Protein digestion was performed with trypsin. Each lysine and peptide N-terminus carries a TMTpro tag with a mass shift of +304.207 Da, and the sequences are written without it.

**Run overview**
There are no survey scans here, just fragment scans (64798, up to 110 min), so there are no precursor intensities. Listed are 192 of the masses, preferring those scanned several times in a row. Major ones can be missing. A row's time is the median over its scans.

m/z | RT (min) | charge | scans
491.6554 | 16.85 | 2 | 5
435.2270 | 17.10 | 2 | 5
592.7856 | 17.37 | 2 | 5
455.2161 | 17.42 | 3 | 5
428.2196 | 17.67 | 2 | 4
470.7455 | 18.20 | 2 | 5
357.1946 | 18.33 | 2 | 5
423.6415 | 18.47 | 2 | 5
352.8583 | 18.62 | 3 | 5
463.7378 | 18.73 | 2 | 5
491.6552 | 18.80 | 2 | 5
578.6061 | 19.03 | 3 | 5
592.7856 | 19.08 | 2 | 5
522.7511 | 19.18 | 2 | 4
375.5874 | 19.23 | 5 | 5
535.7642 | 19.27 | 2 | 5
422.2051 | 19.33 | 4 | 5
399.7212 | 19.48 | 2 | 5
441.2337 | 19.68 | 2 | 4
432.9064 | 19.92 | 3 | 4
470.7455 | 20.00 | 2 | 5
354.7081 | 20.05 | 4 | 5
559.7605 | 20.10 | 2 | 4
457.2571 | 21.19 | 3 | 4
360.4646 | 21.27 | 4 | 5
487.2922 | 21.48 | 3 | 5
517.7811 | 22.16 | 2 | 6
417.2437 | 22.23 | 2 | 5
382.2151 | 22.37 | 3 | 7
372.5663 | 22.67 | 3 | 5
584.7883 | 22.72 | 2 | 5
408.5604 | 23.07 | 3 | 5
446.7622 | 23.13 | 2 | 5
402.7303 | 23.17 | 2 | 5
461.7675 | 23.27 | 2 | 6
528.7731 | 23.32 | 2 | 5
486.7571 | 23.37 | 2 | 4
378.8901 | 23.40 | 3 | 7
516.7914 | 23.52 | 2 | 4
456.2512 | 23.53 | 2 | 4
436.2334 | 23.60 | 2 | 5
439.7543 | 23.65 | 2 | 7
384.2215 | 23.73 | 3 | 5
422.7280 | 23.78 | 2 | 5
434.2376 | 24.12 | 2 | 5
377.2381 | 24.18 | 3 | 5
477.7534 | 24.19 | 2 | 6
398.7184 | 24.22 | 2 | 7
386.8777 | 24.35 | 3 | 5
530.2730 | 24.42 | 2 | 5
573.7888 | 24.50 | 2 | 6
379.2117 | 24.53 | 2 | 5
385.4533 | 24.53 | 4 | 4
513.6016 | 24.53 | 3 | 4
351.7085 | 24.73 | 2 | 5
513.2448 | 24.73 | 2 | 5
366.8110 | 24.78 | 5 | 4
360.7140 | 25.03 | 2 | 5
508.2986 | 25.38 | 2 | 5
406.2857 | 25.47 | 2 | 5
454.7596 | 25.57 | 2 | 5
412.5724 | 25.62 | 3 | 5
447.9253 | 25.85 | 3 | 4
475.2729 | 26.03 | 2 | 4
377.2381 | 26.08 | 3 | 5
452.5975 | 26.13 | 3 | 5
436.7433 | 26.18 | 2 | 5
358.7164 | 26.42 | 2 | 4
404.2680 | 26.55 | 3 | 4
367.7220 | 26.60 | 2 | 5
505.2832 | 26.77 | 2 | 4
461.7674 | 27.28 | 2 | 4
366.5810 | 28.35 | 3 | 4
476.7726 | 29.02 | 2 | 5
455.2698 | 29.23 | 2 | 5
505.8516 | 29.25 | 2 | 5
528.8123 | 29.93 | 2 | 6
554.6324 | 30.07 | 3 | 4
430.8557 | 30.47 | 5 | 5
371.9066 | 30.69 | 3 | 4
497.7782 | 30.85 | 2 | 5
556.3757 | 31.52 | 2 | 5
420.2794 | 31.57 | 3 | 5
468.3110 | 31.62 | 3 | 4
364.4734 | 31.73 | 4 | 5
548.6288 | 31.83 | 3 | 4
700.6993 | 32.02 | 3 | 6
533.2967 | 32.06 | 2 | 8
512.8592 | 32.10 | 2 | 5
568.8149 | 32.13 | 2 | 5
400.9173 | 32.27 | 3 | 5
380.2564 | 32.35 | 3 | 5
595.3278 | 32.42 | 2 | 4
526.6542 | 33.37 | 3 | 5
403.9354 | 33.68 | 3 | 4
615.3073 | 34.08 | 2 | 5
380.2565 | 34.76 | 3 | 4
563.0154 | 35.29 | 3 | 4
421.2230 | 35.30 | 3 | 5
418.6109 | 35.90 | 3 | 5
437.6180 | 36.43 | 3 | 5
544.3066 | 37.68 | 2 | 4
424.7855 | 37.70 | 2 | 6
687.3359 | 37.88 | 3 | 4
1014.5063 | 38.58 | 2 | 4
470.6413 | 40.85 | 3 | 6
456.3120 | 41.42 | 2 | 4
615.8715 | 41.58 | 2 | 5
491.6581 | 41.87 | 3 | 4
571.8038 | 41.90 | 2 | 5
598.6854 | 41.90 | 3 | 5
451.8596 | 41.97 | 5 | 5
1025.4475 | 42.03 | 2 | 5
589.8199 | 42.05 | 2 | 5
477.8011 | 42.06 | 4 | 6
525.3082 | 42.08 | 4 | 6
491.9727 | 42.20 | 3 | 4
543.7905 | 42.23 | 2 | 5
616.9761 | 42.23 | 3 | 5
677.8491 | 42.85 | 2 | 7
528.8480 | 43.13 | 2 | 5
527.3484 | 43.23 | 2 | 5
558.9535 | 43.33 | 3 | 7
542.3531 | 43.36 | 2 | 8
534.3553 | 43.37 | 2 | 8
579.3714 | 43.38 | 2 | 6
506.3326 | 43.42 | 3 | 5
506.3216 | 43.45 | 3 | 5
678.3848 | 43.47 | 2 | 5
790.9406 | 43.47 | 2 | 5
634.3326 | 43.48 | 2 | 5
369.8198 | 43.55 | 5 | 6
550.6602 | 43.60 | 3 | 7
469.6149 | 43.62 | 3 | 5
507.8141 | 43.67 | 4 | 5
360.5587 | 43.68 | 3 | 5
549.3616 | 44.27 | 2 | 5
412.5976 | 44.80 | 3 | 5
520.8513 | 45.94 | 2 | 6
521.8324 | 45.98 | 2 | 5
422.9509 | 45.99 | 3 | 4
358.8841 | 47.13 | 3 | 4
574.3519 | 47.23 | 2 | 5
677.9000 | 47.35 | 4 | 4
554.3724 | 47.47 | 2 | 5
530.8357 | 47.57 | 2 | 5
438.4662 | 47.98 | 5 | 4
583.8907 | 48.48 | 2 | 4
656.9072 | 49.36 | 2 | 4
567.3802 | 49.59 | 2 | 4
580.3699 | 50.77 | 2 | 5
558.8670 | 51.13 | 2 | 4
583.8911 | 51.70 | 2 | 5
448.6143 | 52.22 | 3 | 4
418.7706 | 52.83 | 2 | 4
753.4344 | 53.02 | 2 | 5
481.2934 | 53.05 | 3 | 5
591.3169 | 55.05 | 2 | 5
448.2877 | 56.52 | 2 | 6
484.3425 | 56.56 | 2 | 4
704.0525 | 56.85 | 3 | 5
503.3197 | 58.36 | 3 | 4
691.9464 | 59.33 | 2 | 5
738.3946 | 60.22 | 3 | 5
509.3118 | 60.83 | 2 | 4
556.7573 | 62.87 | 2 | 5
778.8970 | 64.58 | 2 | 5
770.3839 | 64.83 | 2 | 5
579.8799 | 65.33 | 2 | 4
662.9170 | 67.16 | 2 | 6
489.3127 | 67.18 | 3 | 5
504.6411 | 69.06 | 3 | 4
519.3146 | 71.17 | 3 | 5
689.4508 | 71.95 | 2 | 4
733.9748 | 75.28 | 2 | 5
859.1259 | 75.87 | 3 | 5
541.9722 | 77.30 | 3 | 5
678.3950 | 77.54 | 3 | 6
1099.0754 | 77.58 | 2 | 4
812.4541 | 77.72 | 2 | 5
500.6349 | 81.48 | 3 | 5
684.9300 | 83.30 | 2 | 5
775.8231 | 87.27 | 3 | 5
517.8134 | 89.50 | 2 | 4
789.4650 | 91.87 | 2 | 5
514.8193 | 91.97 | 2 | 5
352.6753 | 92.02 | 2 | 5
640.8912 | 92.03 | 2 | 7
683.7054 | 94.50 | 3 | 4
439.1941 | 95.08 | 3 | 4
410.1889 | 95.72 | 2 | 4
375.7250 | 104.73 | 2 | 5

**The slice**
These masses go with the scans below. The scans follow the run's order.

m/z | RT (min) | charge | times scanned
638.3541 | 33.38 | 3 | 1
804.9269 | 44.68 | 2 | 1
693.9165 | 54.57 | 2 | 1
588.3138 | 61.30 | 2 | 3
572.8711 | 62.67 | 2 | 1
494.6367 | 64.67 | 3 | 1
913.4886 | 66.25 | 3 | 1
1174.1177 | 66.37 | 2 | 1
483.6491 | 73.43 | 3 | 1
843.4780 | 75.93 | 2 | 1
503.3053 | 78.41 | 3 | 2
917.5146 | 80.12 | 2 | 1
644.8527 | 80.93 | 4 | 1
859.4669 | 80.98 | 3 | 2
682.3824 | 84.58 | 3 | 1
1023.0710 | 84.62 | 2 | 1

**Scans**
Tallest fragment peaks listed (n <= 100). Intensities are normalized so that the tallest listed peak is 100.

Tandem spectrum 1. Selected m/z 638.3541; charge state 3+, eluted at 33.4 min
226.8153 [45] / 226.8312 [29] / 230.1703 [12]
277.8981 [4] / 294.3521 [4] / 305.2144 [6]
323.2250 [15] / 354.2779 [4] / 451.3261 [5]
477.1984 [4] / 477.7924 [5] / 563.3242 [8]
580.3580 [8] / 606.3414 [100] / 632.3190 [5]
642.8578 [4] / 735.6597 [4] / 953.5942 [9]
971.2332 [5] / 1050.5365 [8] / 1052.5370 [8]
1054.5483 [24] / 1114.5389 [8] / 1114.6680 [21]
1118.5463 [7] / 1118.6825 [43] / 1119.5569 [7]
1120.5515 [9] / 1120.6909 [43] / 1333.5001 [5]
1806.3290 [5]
Best hit: no confident match

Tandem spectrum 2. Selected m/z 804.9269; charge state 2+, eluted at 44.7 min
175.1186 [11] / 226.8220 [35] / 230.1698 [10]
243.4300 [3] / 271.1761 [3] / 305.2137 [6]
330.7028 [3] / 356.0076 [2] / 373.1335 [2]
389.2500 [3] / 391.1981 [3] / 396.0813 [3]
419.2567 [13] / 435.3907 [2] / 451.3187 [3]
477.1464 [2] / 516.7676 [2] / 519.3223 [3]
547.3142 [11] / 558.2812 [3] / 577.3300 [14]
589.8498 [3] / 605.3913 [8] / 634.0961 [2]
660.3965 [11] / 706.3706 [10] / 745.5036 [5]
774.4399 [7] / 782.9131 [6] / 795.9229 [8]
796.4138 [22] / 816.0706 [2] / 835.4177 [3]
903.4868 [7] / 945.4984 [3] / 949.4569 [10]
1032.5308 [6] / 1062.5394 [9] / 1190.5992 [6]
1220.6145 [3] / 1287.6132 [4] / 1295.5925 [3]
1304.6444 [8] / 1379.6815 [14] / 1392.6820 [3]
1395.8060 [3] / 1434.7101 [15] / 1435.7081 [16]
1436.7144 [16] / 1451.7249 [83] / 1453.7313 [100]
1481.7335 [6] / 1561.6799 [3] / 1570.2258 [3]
Best hit: NQLNEETSTLR 0.99
Assignments: parent-NH3++ (796.4138) | y5 (577.3300) | b1 (419.2567) | y1 (175.1186) | b2 (547.3142) | b3 (660.3965) | y8 (949.4569) | y6 (706.3706) | y9 (1062.5394) | parent-H2O++ (795.9229) | b5 (903.4868) | b4 (774.4399) | tag ion (305.2137) | y10 (1190.5992) | b6 (1032.5308) | y2-NH3 (271.1761) | b8 (1220.6145) | y7 (835.4177) | y3 (389.2500) | a2 (519.3223) | internal NEE (373.1335)

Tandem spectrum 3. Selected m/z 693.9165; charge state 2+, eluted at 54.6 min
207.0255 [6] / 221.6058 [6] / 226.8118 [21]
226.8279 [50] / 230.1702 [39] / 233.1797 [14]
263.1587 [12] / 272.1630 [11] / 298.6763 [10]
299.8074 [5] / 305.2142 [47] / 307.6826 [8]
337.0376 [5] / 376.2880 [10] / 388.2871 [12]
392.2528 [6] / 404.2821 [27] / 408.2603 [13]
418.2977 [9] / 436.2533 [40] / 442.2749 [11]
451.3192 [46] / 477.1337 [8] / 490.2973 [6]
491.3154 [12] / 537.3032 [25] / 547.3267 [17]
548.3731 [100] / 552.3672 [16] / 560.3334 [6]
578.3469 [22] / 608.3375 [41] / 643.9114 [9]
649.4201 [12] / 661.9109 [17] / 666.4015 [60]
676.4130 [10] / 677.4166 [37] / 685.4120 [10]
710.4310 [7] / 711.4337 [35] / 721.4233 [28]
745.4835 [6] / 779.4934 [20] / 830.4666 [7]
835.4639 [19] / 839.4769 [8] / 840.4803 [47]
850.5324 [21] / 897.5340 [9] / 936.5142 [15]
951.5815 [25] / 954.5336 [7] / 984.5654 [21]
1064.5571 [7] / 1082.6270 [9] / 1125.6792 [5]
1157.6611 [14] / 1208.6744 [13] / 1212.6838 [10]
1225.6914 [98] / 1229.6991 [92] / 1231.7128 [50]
Best hit: MTALNTK 0.99
Assignments: y3 (666.4015) | tag ion (305.2142) | y1 (451.3192) | b3 (608.3375) | b1 (436.2533) | b4 (721.4233) | y6 (951.5815) | b2 (537.3032) | y5 (850.5324) | y4 (779.4934) | b5 (835.4639) | y2 (552.3672) | b6 (936.5142) | a1 (408.2603) | parent-NH3++ (685.4120)

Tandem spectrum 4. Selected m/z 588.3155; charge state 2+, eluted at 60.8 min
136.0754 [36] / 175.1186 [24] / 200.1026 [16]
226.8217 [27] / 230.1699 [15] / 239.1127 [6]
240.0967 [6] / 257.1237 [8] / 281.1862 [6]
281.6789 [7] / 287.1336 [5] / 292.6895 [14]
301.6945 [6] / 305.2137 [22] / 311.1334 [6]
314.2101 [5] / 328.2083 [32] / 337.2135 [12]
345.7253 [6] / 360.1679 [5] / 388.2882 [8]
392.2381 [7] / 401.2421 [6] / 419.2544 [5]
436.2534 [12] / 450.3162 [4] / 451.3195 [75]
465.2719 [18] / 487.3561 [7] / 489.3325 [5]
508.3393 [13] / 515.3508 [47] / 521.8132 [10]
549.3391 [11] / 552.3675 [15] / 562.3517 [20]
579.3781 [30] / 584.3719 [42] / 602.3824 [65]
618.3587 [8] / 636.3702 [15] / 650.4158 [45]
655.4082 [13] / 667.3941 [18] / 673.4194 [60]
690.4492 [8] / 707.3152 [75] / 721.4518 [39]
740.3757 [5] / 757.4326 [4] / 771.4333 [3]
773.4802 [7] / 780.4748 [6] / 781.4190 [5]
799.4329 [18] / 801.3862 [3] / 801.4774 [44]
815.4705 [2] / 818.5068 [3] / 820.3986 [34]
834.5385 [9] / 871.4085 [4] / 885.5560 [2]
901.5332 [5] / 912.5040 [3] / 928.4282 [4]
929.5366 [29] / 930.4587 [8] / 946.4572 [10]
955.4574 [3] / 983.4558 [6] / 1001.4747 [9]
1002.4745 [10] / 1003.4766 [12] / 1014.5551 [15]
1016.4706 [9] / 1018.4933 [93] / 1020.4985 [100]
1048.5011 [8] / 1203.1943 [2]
Best hit: MISYMAR 0.80
Assignments: immonium Y (136.0754) | y1 (175.1186) | tag ion (305.2137) | b4 (799.4329) | b3 (636.3702) | b1 (436.2534) | b2 (549.3391) | b3-H2O (618.3587) | y6 (740.3757) | y3-NH3 (360.1679) | b4-H2O (781.4190) | a4 (771.4333)
Likely also present: PLSAQQLAAQK, 3+, precursor 588.36. Ions: y1 (451.3195) | b2 (515.3508) | y2 (579.3781) | b3 (602.3824) | y3 (650.4158) | b4 (673.4194) | y4 (721.4518) | b5 (801.4774) | y5 (834.5385) | b6 (929.5366)

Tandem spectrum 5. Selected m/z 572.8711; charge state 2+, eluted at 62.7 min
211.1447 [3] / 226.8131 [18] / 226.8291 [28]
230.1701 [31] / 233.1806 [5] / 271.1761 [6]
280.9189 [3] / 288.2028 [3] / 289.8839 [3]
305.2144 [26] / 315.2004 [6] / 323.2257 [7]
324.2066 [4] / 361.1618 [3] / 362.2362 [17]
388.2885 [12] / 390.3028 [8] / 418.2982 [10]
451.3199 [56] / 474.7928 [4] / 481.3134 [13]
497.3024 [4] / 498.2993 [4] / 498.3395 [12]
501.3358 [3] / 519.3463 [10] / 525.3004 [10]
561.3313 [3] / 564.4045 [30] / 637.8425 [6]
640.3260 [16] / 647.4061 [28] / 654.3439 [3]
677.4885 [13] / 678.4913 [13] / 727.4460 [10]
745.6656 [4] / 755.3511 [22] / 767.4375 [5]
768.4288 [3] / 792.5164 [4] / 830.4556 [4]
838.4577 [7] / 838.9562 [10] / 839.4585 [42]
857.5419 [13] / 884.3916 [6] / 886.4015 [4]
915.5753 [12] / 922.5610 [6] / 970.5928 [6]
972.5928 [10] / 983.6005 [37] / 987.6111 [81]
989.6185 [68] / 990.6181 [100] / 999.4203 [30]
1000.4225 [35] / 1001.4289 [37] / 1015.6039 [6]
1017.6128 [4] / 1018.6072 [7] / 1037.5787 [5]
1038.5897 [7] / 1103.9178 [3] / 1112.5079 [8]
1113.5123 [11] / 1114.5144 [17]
Best hit: LTQPLLR 0.85
Assignments: b3 (647.4061) | tag ion (305.2144) | b5 (857.5419) | y4-NH3 (481.3134) | y4 (498.3395) | y6 (727.4460) | b2 (519.3463) | b1 (418.2982) | a1 (390.3028) | y2-NH3 (271.1761) | b2-H2O (501.3358) | y2 (288.2028)

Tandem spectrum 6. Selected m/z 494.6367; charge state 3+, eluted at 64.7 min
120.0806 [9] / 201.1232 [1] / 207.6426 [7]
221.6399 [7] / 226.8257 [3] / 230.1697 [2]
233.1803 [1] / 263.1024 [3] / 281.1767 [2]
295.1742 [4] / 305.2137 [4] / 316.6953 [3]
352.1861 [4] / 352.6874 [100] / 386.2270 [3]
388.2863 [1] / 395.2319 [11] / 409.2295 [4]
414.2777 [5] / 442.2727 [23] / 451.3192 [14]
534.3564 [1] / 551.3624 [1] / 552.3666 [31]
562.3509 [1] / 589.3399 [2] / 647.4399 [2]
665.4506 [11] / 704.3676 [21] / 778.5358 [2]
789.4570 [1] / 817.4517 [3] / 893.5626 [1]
Best hit: HFDILTK 0.50; alternatively HFDLLTK 0.50
Assignments (best match): b3++ (352.6874) | y2 (552.3666) | b1 (442.2727) | b3 (704.3676) | y1 (451.3192) | y3 (665.4506) | immonium F (120.0806) | b1++ (221.6399) | a1 (414.2777) | b4++ (409.2295) | b2++ (295.1742) | tag ion (305.2137) | b4 (817.4517) | internal FD (263.1024) | b2 (589.3399) | y4 (778.5358) | y3-H2O (647.4399) | y5 (893.5626) | a4 (789.4570) | y2-H2O (534.3564)

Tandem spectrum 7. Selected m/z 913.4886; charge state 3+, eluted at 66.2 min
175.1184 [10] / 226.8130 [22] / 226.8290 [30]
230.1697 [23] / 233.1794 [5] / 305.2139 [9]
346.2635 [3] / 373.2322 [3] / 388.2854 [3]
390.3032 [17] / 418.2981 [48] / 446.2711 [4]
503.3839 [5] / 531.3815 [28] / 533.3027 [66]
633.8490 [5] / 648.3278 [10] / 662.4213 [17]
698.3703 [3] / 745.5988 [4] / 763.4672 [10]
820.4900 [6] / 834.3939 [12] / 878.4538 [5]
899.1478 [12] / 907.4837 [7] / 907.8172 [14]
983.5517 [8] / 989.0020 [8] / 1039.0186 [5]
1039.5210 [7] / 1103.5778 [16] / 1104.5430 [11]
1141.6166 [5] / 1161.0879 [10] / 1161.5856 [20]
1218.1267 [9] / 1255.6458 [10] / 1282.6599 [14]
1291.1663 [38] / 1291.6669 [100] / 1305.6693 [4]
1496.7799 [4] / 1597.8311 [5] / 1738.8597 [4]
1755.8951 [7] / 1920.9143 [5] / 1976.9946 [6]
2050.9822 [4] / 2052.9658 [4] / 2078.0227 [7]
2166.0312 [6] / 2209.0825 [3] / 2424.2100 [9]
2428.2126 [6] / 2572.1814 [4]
Best hit: LIMTGYGTTTEKGEDSGTLR 0.99
Assignments: y5 (533.3027) | b1 (418.2981) | b2 (531.3815) | y19++ 13C (1161.5856) | b3 (662.4213) | a1 (390.3032) | b15++ (1103.5778) | parent-NH3+++ (907.8172) | b19++ (1282.6599) | y8 (834.3939) | y18++ (1104.5430) | b4 (763.4672) | y1 (175.1184) | y6 (648.3278) | y19++ (1161.0879) | tag ion (305.2139) | b6 (983.5517) | parent-H2O+++ (907.4837) | y17++ 13C (1039.5210) | y14 (1755.8951) | b5 (820.4900) | b8 (1141.6166) | y9++ (633.8490) | y17++ (1039.0186) | y14++ (878.4538) | y12 (1597.8311) | a2 (503.3839) | y4 (446.2711) | y11 (1496.7799) | y14-NH3 (1738.8597) | y10++ (698.3703)

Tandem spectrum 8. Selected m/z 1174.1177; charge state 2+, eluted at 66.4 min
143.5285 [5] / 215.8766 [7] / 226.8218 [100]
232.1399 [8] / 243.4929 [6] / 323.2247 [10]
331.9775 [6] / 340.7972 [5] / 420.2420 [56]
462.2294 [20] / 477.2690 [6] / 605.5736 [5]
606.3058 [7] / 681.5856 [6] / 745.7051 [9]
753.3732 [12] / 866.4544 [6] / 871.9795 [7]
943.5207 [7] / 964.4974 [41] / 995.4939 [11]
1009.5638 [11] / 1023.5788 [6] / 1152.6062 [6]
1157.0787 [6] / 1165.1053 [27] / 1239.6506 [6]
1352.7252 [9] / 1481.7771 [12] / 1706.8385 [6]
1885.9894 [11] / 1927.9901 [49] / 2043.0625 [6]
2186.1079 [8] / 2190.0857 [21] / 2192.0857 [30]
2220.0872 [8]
Best hit: N(deam)GEFIEITEKDTEGR 0.99
Assignments: b1 (420.2420) | y14 (1927.9901) | y14++ (964.4974) | parent-H2O++ (1165.1053) | y4 (462.2294) | y10 (1481.7771) | b4 (753.3732) | b6 (995.4939) | b11 (1885.9894) | y6 (1009.5638) | y9 (1352.7252) | y2 (232.1399) | b3 (606.3058) | y8 (1239.6506) | b2 (477.2690) | b5 (866.4544)

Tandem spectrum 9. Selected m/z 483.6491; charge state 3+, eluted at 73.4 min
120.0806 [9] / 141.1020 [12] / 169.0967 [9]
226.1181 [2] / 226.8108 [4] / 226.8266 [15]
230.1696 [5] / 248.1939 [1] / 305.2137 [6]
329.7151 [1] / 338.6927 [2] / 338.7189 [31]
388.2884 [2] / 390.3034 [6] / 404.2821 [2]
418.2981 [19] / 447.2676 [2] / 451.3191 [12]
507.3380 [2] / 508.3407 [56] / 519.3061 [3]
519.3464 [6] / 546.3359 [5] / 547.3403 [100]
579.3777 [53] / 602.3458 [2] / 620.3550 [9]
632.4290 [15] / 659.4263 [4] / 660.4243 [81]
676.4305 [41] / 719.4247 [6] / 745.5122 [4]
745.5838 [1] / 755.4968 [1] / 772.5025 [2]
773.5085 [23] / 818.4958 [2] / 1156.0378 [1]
Best hit: LEILPAGK 0.99
Assignments: b2 (547.3403) | b3 (660.4243) | y2 (508.3407) | y3 (579.3777) | y4 (676.4305) | y4++ (338.7189) | b4 (773.5085) | b1 (418.2981) | a3 (632.4290) | internal PA-CO (141.1020) | y1 (451.3191) | internal PA (169.0967) | tag ion (305.2137) | a2 (519.3464) | a1 (390.3034) | a4 (745.5122) | internal PAG (226.1181) | b4-H2O (755.4968)

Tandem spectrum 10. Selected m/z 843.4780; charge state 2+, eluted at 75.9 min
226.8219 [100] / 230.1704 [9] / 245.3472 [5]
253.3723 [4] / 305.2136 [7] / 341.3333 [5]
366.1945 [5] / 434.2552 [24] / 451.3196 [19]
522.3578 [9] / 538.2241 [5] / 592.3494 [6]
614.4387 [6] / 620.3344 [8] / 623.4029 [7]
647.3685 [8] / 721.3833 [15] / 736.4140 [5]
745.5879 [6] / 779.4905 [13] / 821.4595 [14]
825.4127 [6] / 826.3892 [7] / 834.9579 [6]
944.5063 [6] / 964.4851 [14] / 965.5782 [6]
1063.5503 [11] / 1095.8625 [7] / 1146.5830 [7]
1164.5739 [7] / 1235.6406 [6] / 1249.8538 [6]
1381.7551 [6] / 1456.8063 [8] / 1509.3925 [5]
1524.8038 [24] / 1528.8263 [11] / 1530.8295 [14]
Best hit: EWTWGVTAK 0.99
Assignments: b1 (434.2552) | y1 (451.3196) | b3 (721.3833) | b5 (964.4851) | y5 (779.4905) | b6 (1063.5503) | y2 (522.3578) | b2 (620.3344) | y3 (623.4029) | tag ion (305.2136) | b7-H2O (1146.5830) | y6 (965.5782) | b8 (1235.6406) | parent-NH3++ (834.9579) | a2 (592.3494)

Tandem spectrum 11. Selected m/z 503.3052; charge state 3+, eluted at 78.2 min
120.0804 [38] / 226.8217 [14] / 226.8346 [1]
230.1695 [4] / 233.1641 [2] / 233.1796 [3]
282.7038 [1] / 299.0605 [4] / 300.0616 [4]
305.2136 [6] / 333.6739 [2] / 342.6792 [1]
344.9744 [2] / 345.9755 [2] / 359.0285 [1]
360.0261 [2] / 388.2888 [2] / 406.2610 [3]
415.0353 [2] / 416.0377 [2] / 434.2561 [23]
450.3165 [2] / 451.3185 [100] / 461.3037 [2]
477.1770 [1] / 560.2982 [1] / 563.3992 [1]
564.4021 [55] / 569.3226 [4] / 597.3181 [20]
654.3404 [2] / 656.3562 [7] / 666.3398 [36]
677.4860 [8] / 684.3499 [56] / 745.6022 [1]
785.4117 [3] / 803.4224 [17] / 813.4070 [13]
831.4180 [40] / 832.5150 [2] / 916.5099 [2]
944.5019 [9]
Best hit: EYSFLIK 0.98
Assignments: y1 (451.3185) | b3 (684.3499) | y2 (564.4021) | b4 (831.4180) | immonium F (120.0804) | b3-H2O (666.3398) | b1 (434.2561) | b2 (597.3181) | a4 (803.4224) | b4-H2O (813.4070) | b5 (944.5019) | y3 (677.4860) | a3 (656.3562) | tag ion (305.2136) | a2 (569.3226) | a1 (406.2610) | a5 (916.5099) | y2++ (282.7038)

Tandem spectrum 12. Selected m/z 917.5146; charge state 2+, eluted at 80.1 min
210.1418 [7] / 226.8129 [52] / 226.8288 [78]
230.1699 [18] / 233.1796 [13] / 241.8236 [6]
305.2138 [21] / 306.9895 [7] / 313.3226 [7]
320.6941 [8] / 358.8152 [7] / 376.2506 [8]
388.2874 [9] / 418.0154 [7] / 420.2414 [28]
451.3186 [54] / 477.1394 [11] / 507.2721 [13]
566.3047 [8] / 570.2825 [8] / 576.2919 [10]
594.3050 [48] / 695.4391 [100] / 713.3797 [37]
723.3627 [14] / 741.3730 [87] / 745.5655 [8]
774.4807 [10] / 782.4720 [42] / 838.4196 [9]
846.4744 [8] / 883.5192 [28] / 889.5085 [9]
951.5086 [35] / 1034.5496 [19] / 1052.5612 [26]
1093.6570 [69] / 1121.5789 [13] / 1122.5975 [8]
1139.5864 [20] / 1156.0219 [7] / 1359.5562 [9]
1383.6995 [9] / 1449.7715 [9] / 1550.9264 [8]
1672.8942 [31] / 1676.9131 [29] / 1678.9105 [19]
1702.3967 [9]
Best hit: DSSFPLTSPFK 0.99
Assignments: y3 (695.4391) | b4 (741.3730) | y7 (1093.6570) | y1 (451.3186) | b3 (594.3050) | y4 (782.4720) | a4 (713.3797) | b6 (951.5086) | b1 (420.2414) | y5 (883.5192) | b7 (1052.5612) | tag ion (305.2138) | b8 (1139.5864) | b7-H2O (1034.5496) | b4-H2O (723.3627) | b2 (507.2721) | b8-H2O (1121.5789) | b3-H2O (576.2919) | b10 (1383.6995) | b5 (838.4196) | a3 (566.3047)

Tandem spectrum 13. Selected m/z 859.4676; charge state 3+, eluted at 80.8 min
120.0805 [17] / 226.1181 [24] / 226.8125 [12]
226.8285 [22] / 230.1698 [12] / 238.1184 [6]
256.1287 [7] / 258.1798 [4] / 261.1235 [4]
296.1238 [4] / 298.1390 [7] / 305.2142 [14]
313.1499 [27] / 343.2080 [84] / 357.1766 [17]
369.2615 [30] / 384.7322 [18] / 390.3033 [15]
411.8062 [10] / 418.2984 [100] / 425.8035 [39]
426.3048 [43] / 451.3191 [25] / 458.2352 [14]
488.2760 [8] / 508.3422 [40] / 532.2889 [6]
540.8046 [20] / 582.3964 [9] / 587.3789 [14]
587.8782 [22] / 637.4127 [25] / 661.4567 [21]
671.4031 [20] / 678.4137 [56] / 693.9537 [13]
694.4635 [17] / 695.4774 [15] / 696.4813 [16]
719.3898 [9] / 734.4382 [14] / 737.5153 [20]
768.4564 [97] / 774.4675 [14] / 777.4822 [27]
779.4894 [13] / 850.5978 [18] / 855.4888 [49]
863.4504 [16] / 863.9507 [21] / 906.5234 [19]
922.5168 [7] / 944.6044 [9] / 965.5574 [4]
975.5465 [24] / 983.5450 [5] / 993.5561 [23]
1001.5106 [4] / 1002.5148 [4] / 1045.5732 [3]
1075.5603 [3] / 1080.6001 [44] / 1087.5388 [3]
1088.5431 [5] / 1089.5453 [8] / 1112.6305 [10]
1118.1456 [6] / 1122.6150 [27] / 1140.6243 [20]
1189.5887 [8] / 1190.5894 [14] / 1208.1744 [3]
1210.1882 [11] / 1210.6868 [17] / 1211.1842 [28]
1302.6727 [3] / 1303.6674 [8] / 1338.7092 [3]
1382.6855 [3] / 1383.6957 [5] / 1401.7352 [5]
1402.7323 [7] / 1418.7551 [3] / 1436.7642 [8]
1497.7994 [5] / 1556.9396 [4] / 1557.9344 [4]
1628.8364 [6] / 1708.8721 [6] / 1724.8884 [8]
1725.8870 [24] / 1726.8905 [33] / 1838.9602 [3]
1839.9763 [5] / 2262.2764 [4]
Best hit: IPYVESFPTGTPQSPYGK 0.99
Assignments: b1 (418.2984) | y4 (768.4564) | b3 (678.4137) | y5 (855.4888) | y7 (1080.6001) | y2 (508.3422) | b4 (777.4822) | internal PQS (313.1499) | b7-H2O (1122.6150) | y1 (451.3191) | b6-H2O (975.5465) | internal PQ (226.1181) | b6 (993.5561) | b7 (1140.6243) | y3 (671.4031) | y7++ (540.8046) | b5 (906.5234) | y4++ (384.7322) | internal PTGT (357.1766) | immonium F (120.0805) | a1 (390.3033) | tag ion (305.2142) | a7 (1112.6305) | y11 (1436.7642) | internal PTG (256.1287) | internal PTG-H2O (238.1184) | y7-NH3++ (532.2889) | y6 (983.5450) | a6 (965.5574) | internal PY (261.1235) | y11-H2O (1418.7551)

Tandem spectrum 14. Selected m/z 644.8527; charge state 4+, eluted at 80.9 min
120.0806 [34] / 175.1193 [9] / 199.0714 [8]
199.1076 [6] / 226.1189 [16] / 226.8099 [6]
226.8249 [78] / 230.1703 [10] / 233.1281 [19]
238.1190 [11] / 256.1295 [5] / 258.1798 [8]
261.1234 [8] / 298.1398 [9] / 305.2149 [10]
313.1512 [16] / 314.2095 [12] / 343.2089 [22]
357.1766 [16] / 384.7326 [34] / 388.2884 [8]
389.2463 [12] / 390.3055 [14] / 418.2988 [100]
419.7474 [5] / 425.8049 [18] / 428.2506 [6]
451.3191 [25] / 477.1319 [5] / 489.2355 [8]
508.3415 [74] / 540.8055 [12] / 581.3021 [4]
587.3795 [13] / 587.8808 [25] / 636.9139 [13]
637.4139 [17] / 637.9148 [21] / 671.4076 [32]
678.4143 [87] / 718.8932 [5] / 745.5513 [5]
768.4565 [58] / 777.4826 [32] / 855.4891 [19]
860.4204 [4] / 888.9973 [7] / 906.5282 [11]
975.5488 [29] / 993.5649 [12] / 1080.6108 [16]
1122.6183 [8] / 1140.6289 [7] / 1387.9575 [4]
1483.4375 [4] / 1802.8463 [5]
Same neutral mass as scan 13, at another charge and at about the same time. Shared peaks include that scan's y1, y2, y3, y4, y4++, y5, y7 and y7++.
Best hit: IPYVESFPTGTPQSPYGK 0.99
Assignments: b1 (418.2988) | b3 (678.4143) | y2 (508.3415) | y4 (768.4565) | y4++ (384.7326) | immonium F (120.0806) | y3 (671.4076) | b4 (777.4826) | b6-H2O (975.5488) | y1 (451.3191) | y5 (855.4891) | internal PY-CO (233.1281) | y7 (1080.6108) | internal PQ (226.1189) | internal PQS (313.1512) | internal PTGT (357.1766) | a1 (390.3055) | y7++ (540.8055) | b6 (993.5649) | b5 (906.5282) | internal PTG-H2O (238.1190) | tag ion (305.2149) | b7-H2O (1122.6183) | internal PY (261.1234) | internal PYVE (489.2355) | b7 (1140.6289) | y5++ (428.2506) | internal PT (199.1076) | y11++ (718.8932) | internal PTG (256.1295)

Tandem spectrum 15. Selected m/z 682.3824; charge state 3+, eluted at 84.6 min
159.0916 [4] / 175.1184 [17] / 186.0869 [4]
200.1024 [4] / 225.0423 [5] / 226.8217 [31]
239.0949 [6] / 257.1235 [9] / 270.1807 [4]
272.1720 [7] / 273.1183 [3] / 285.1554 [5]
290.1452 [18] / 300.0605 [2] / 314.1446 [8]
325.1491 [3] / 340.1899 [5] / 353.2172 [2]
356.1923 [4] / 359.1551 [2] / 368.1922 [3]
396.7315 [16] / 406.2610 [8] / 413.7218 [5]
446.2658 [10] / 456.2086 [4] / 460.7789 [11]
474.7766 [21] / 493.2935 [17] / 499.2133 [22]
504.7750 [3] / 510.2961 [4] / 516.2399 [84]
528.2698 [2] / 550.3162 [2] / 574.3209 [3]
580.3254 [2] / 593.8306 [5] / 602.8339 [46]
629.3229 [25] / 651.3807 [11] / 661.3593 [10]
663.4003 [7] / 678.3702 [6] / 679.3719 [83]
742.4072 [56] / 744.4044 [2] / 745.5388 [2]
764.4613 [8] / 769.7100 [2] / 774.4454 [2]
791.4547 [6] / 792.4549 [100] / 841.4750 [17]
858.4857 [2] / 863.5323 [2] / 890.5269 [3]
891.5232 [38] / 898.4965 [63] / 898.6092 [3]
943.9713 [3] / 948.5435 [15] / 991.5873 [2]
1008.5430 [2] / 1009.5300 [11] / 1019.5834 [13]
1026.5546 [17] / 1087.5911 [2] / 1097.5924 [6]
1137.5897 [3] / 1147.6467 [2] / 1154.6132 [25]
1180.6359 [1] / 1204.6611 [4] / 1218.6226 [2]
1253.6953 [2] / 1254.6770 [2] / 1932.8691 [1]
Best hit: TSWLVGAQGVLIPEDR 0.99
Assignments: b4 (792.4549) | y4 (516.2399) | b3 (679.3719) | y8 (898.4965) | y6 (742.4072) | b5 (891.5232) | y5 (629.3229) | y11 (1154.6132) | y4-NH3 (499.2133) | y2 (290.1452) | b2 (493.2935) | y1 (175.1184) | y7 (841.4750) | y9 (1026.5546) | b6 (948.5435) | b7 (1019.5834) | a3 (651.3807) | y9-NH3 (1009.5300) | b3-H2O (661.3593) | internal GAQ (257.1235) | b1 (406.2610) | a4 (764.4613) | internal GAQG (314.1446) | y10 (1097.5924) | internal QGV (285.1554) | internal QG (186.0869) | internal VGAQ (356.1923) | b9 (1204.6611) | immonium W (159.0916) | internal LVG (270.1807) | internal AQ (200.1024) | y2-NH3 (273.1183) | y9-H2O++ (504.7750) | y11-NH3 (1137.5897) | a5 (863.5323) | y9-H2O (1008.5430) | a7 (991.5873) | b4-H2O (774.4454) | b8 (1147.6467)

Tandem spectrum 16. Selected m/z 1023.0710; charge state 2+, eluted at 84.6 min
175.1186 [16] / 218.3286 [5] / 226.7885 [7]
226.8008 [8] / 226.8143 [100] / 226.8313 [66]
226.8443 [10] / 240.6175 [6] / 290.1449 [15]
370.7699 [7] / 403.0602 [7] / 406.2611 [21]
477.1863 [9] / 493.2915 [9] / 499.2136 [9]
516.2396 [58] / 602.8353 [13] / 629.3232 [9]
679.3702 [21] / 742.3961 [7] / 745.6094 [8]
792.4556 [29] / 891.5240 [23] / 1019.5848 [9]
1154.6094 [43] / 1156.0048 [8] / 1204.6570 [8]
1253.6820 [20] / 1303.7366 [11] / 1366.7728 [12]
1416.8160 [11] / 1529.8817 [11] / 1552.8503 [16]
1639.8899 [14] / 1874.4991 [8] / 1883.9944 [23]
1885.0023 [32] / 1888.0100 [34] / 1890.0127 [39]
The same neutral mass as scan 15, in a different charge state and at about the same time. Recurring here: scan 15's b7, b9, y1, y2, y4, y5, y6 and y11.
Best hit: TSWLVGAQGVLIPEDR 0.99
Assignments: y4 (516.2396) | y11 (1154.6094) | b4 (792.4556) | b5 (891.5240) | b1 (406.2611) | b3 (679.3702) | y12 (1253.6820) | y1 (175.1186) | y14 (1552.8503) | y2 (290.1449) | y15 (1639.8899) | y13 (1366.7728) | b11 (1416.8160) | b10 (1303.7366) | b12 (1529.8817) | y5 (629.3232) | b2 (493.2915) | y4-NH3 (499.2136) | b7 (1019.5848) | b9 (1204.6570) | y6 (742.3961)

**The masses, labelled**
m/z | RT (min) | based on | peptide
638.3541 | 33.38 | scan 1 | unlabelled
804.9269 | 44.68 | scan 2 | NQLNEETSTLR
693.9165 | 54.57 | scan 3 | MTALNTK
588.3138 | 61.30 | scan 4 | MISYMAR (uncertain)
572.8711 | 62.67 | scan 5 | LTQPLLR
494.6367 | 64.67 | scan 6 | HFDILTK (I or L uncertain)
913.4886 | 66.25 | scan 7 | LIMTGYGTTTEKGEDSGTLR
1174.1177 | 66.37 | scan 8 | N(deam)GEFIEITEKDTEGR
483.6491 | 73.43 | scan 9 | LEILPAGK
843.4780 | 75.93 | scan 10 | EWTWGVTAK
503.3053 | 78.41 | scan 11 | EYSFLIK
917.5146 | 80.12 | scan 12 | DSSFPLTSPFK
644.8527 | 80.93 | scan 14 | IPYVESFPTGTPQSPYGK
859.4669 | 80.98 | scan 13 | IPYVESFPTGTPQSPYGK
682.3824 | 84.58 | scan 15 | TSWLVGAQGVLIPEDR
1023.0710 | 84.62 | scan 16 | TSWLVGAQGVLIPEDR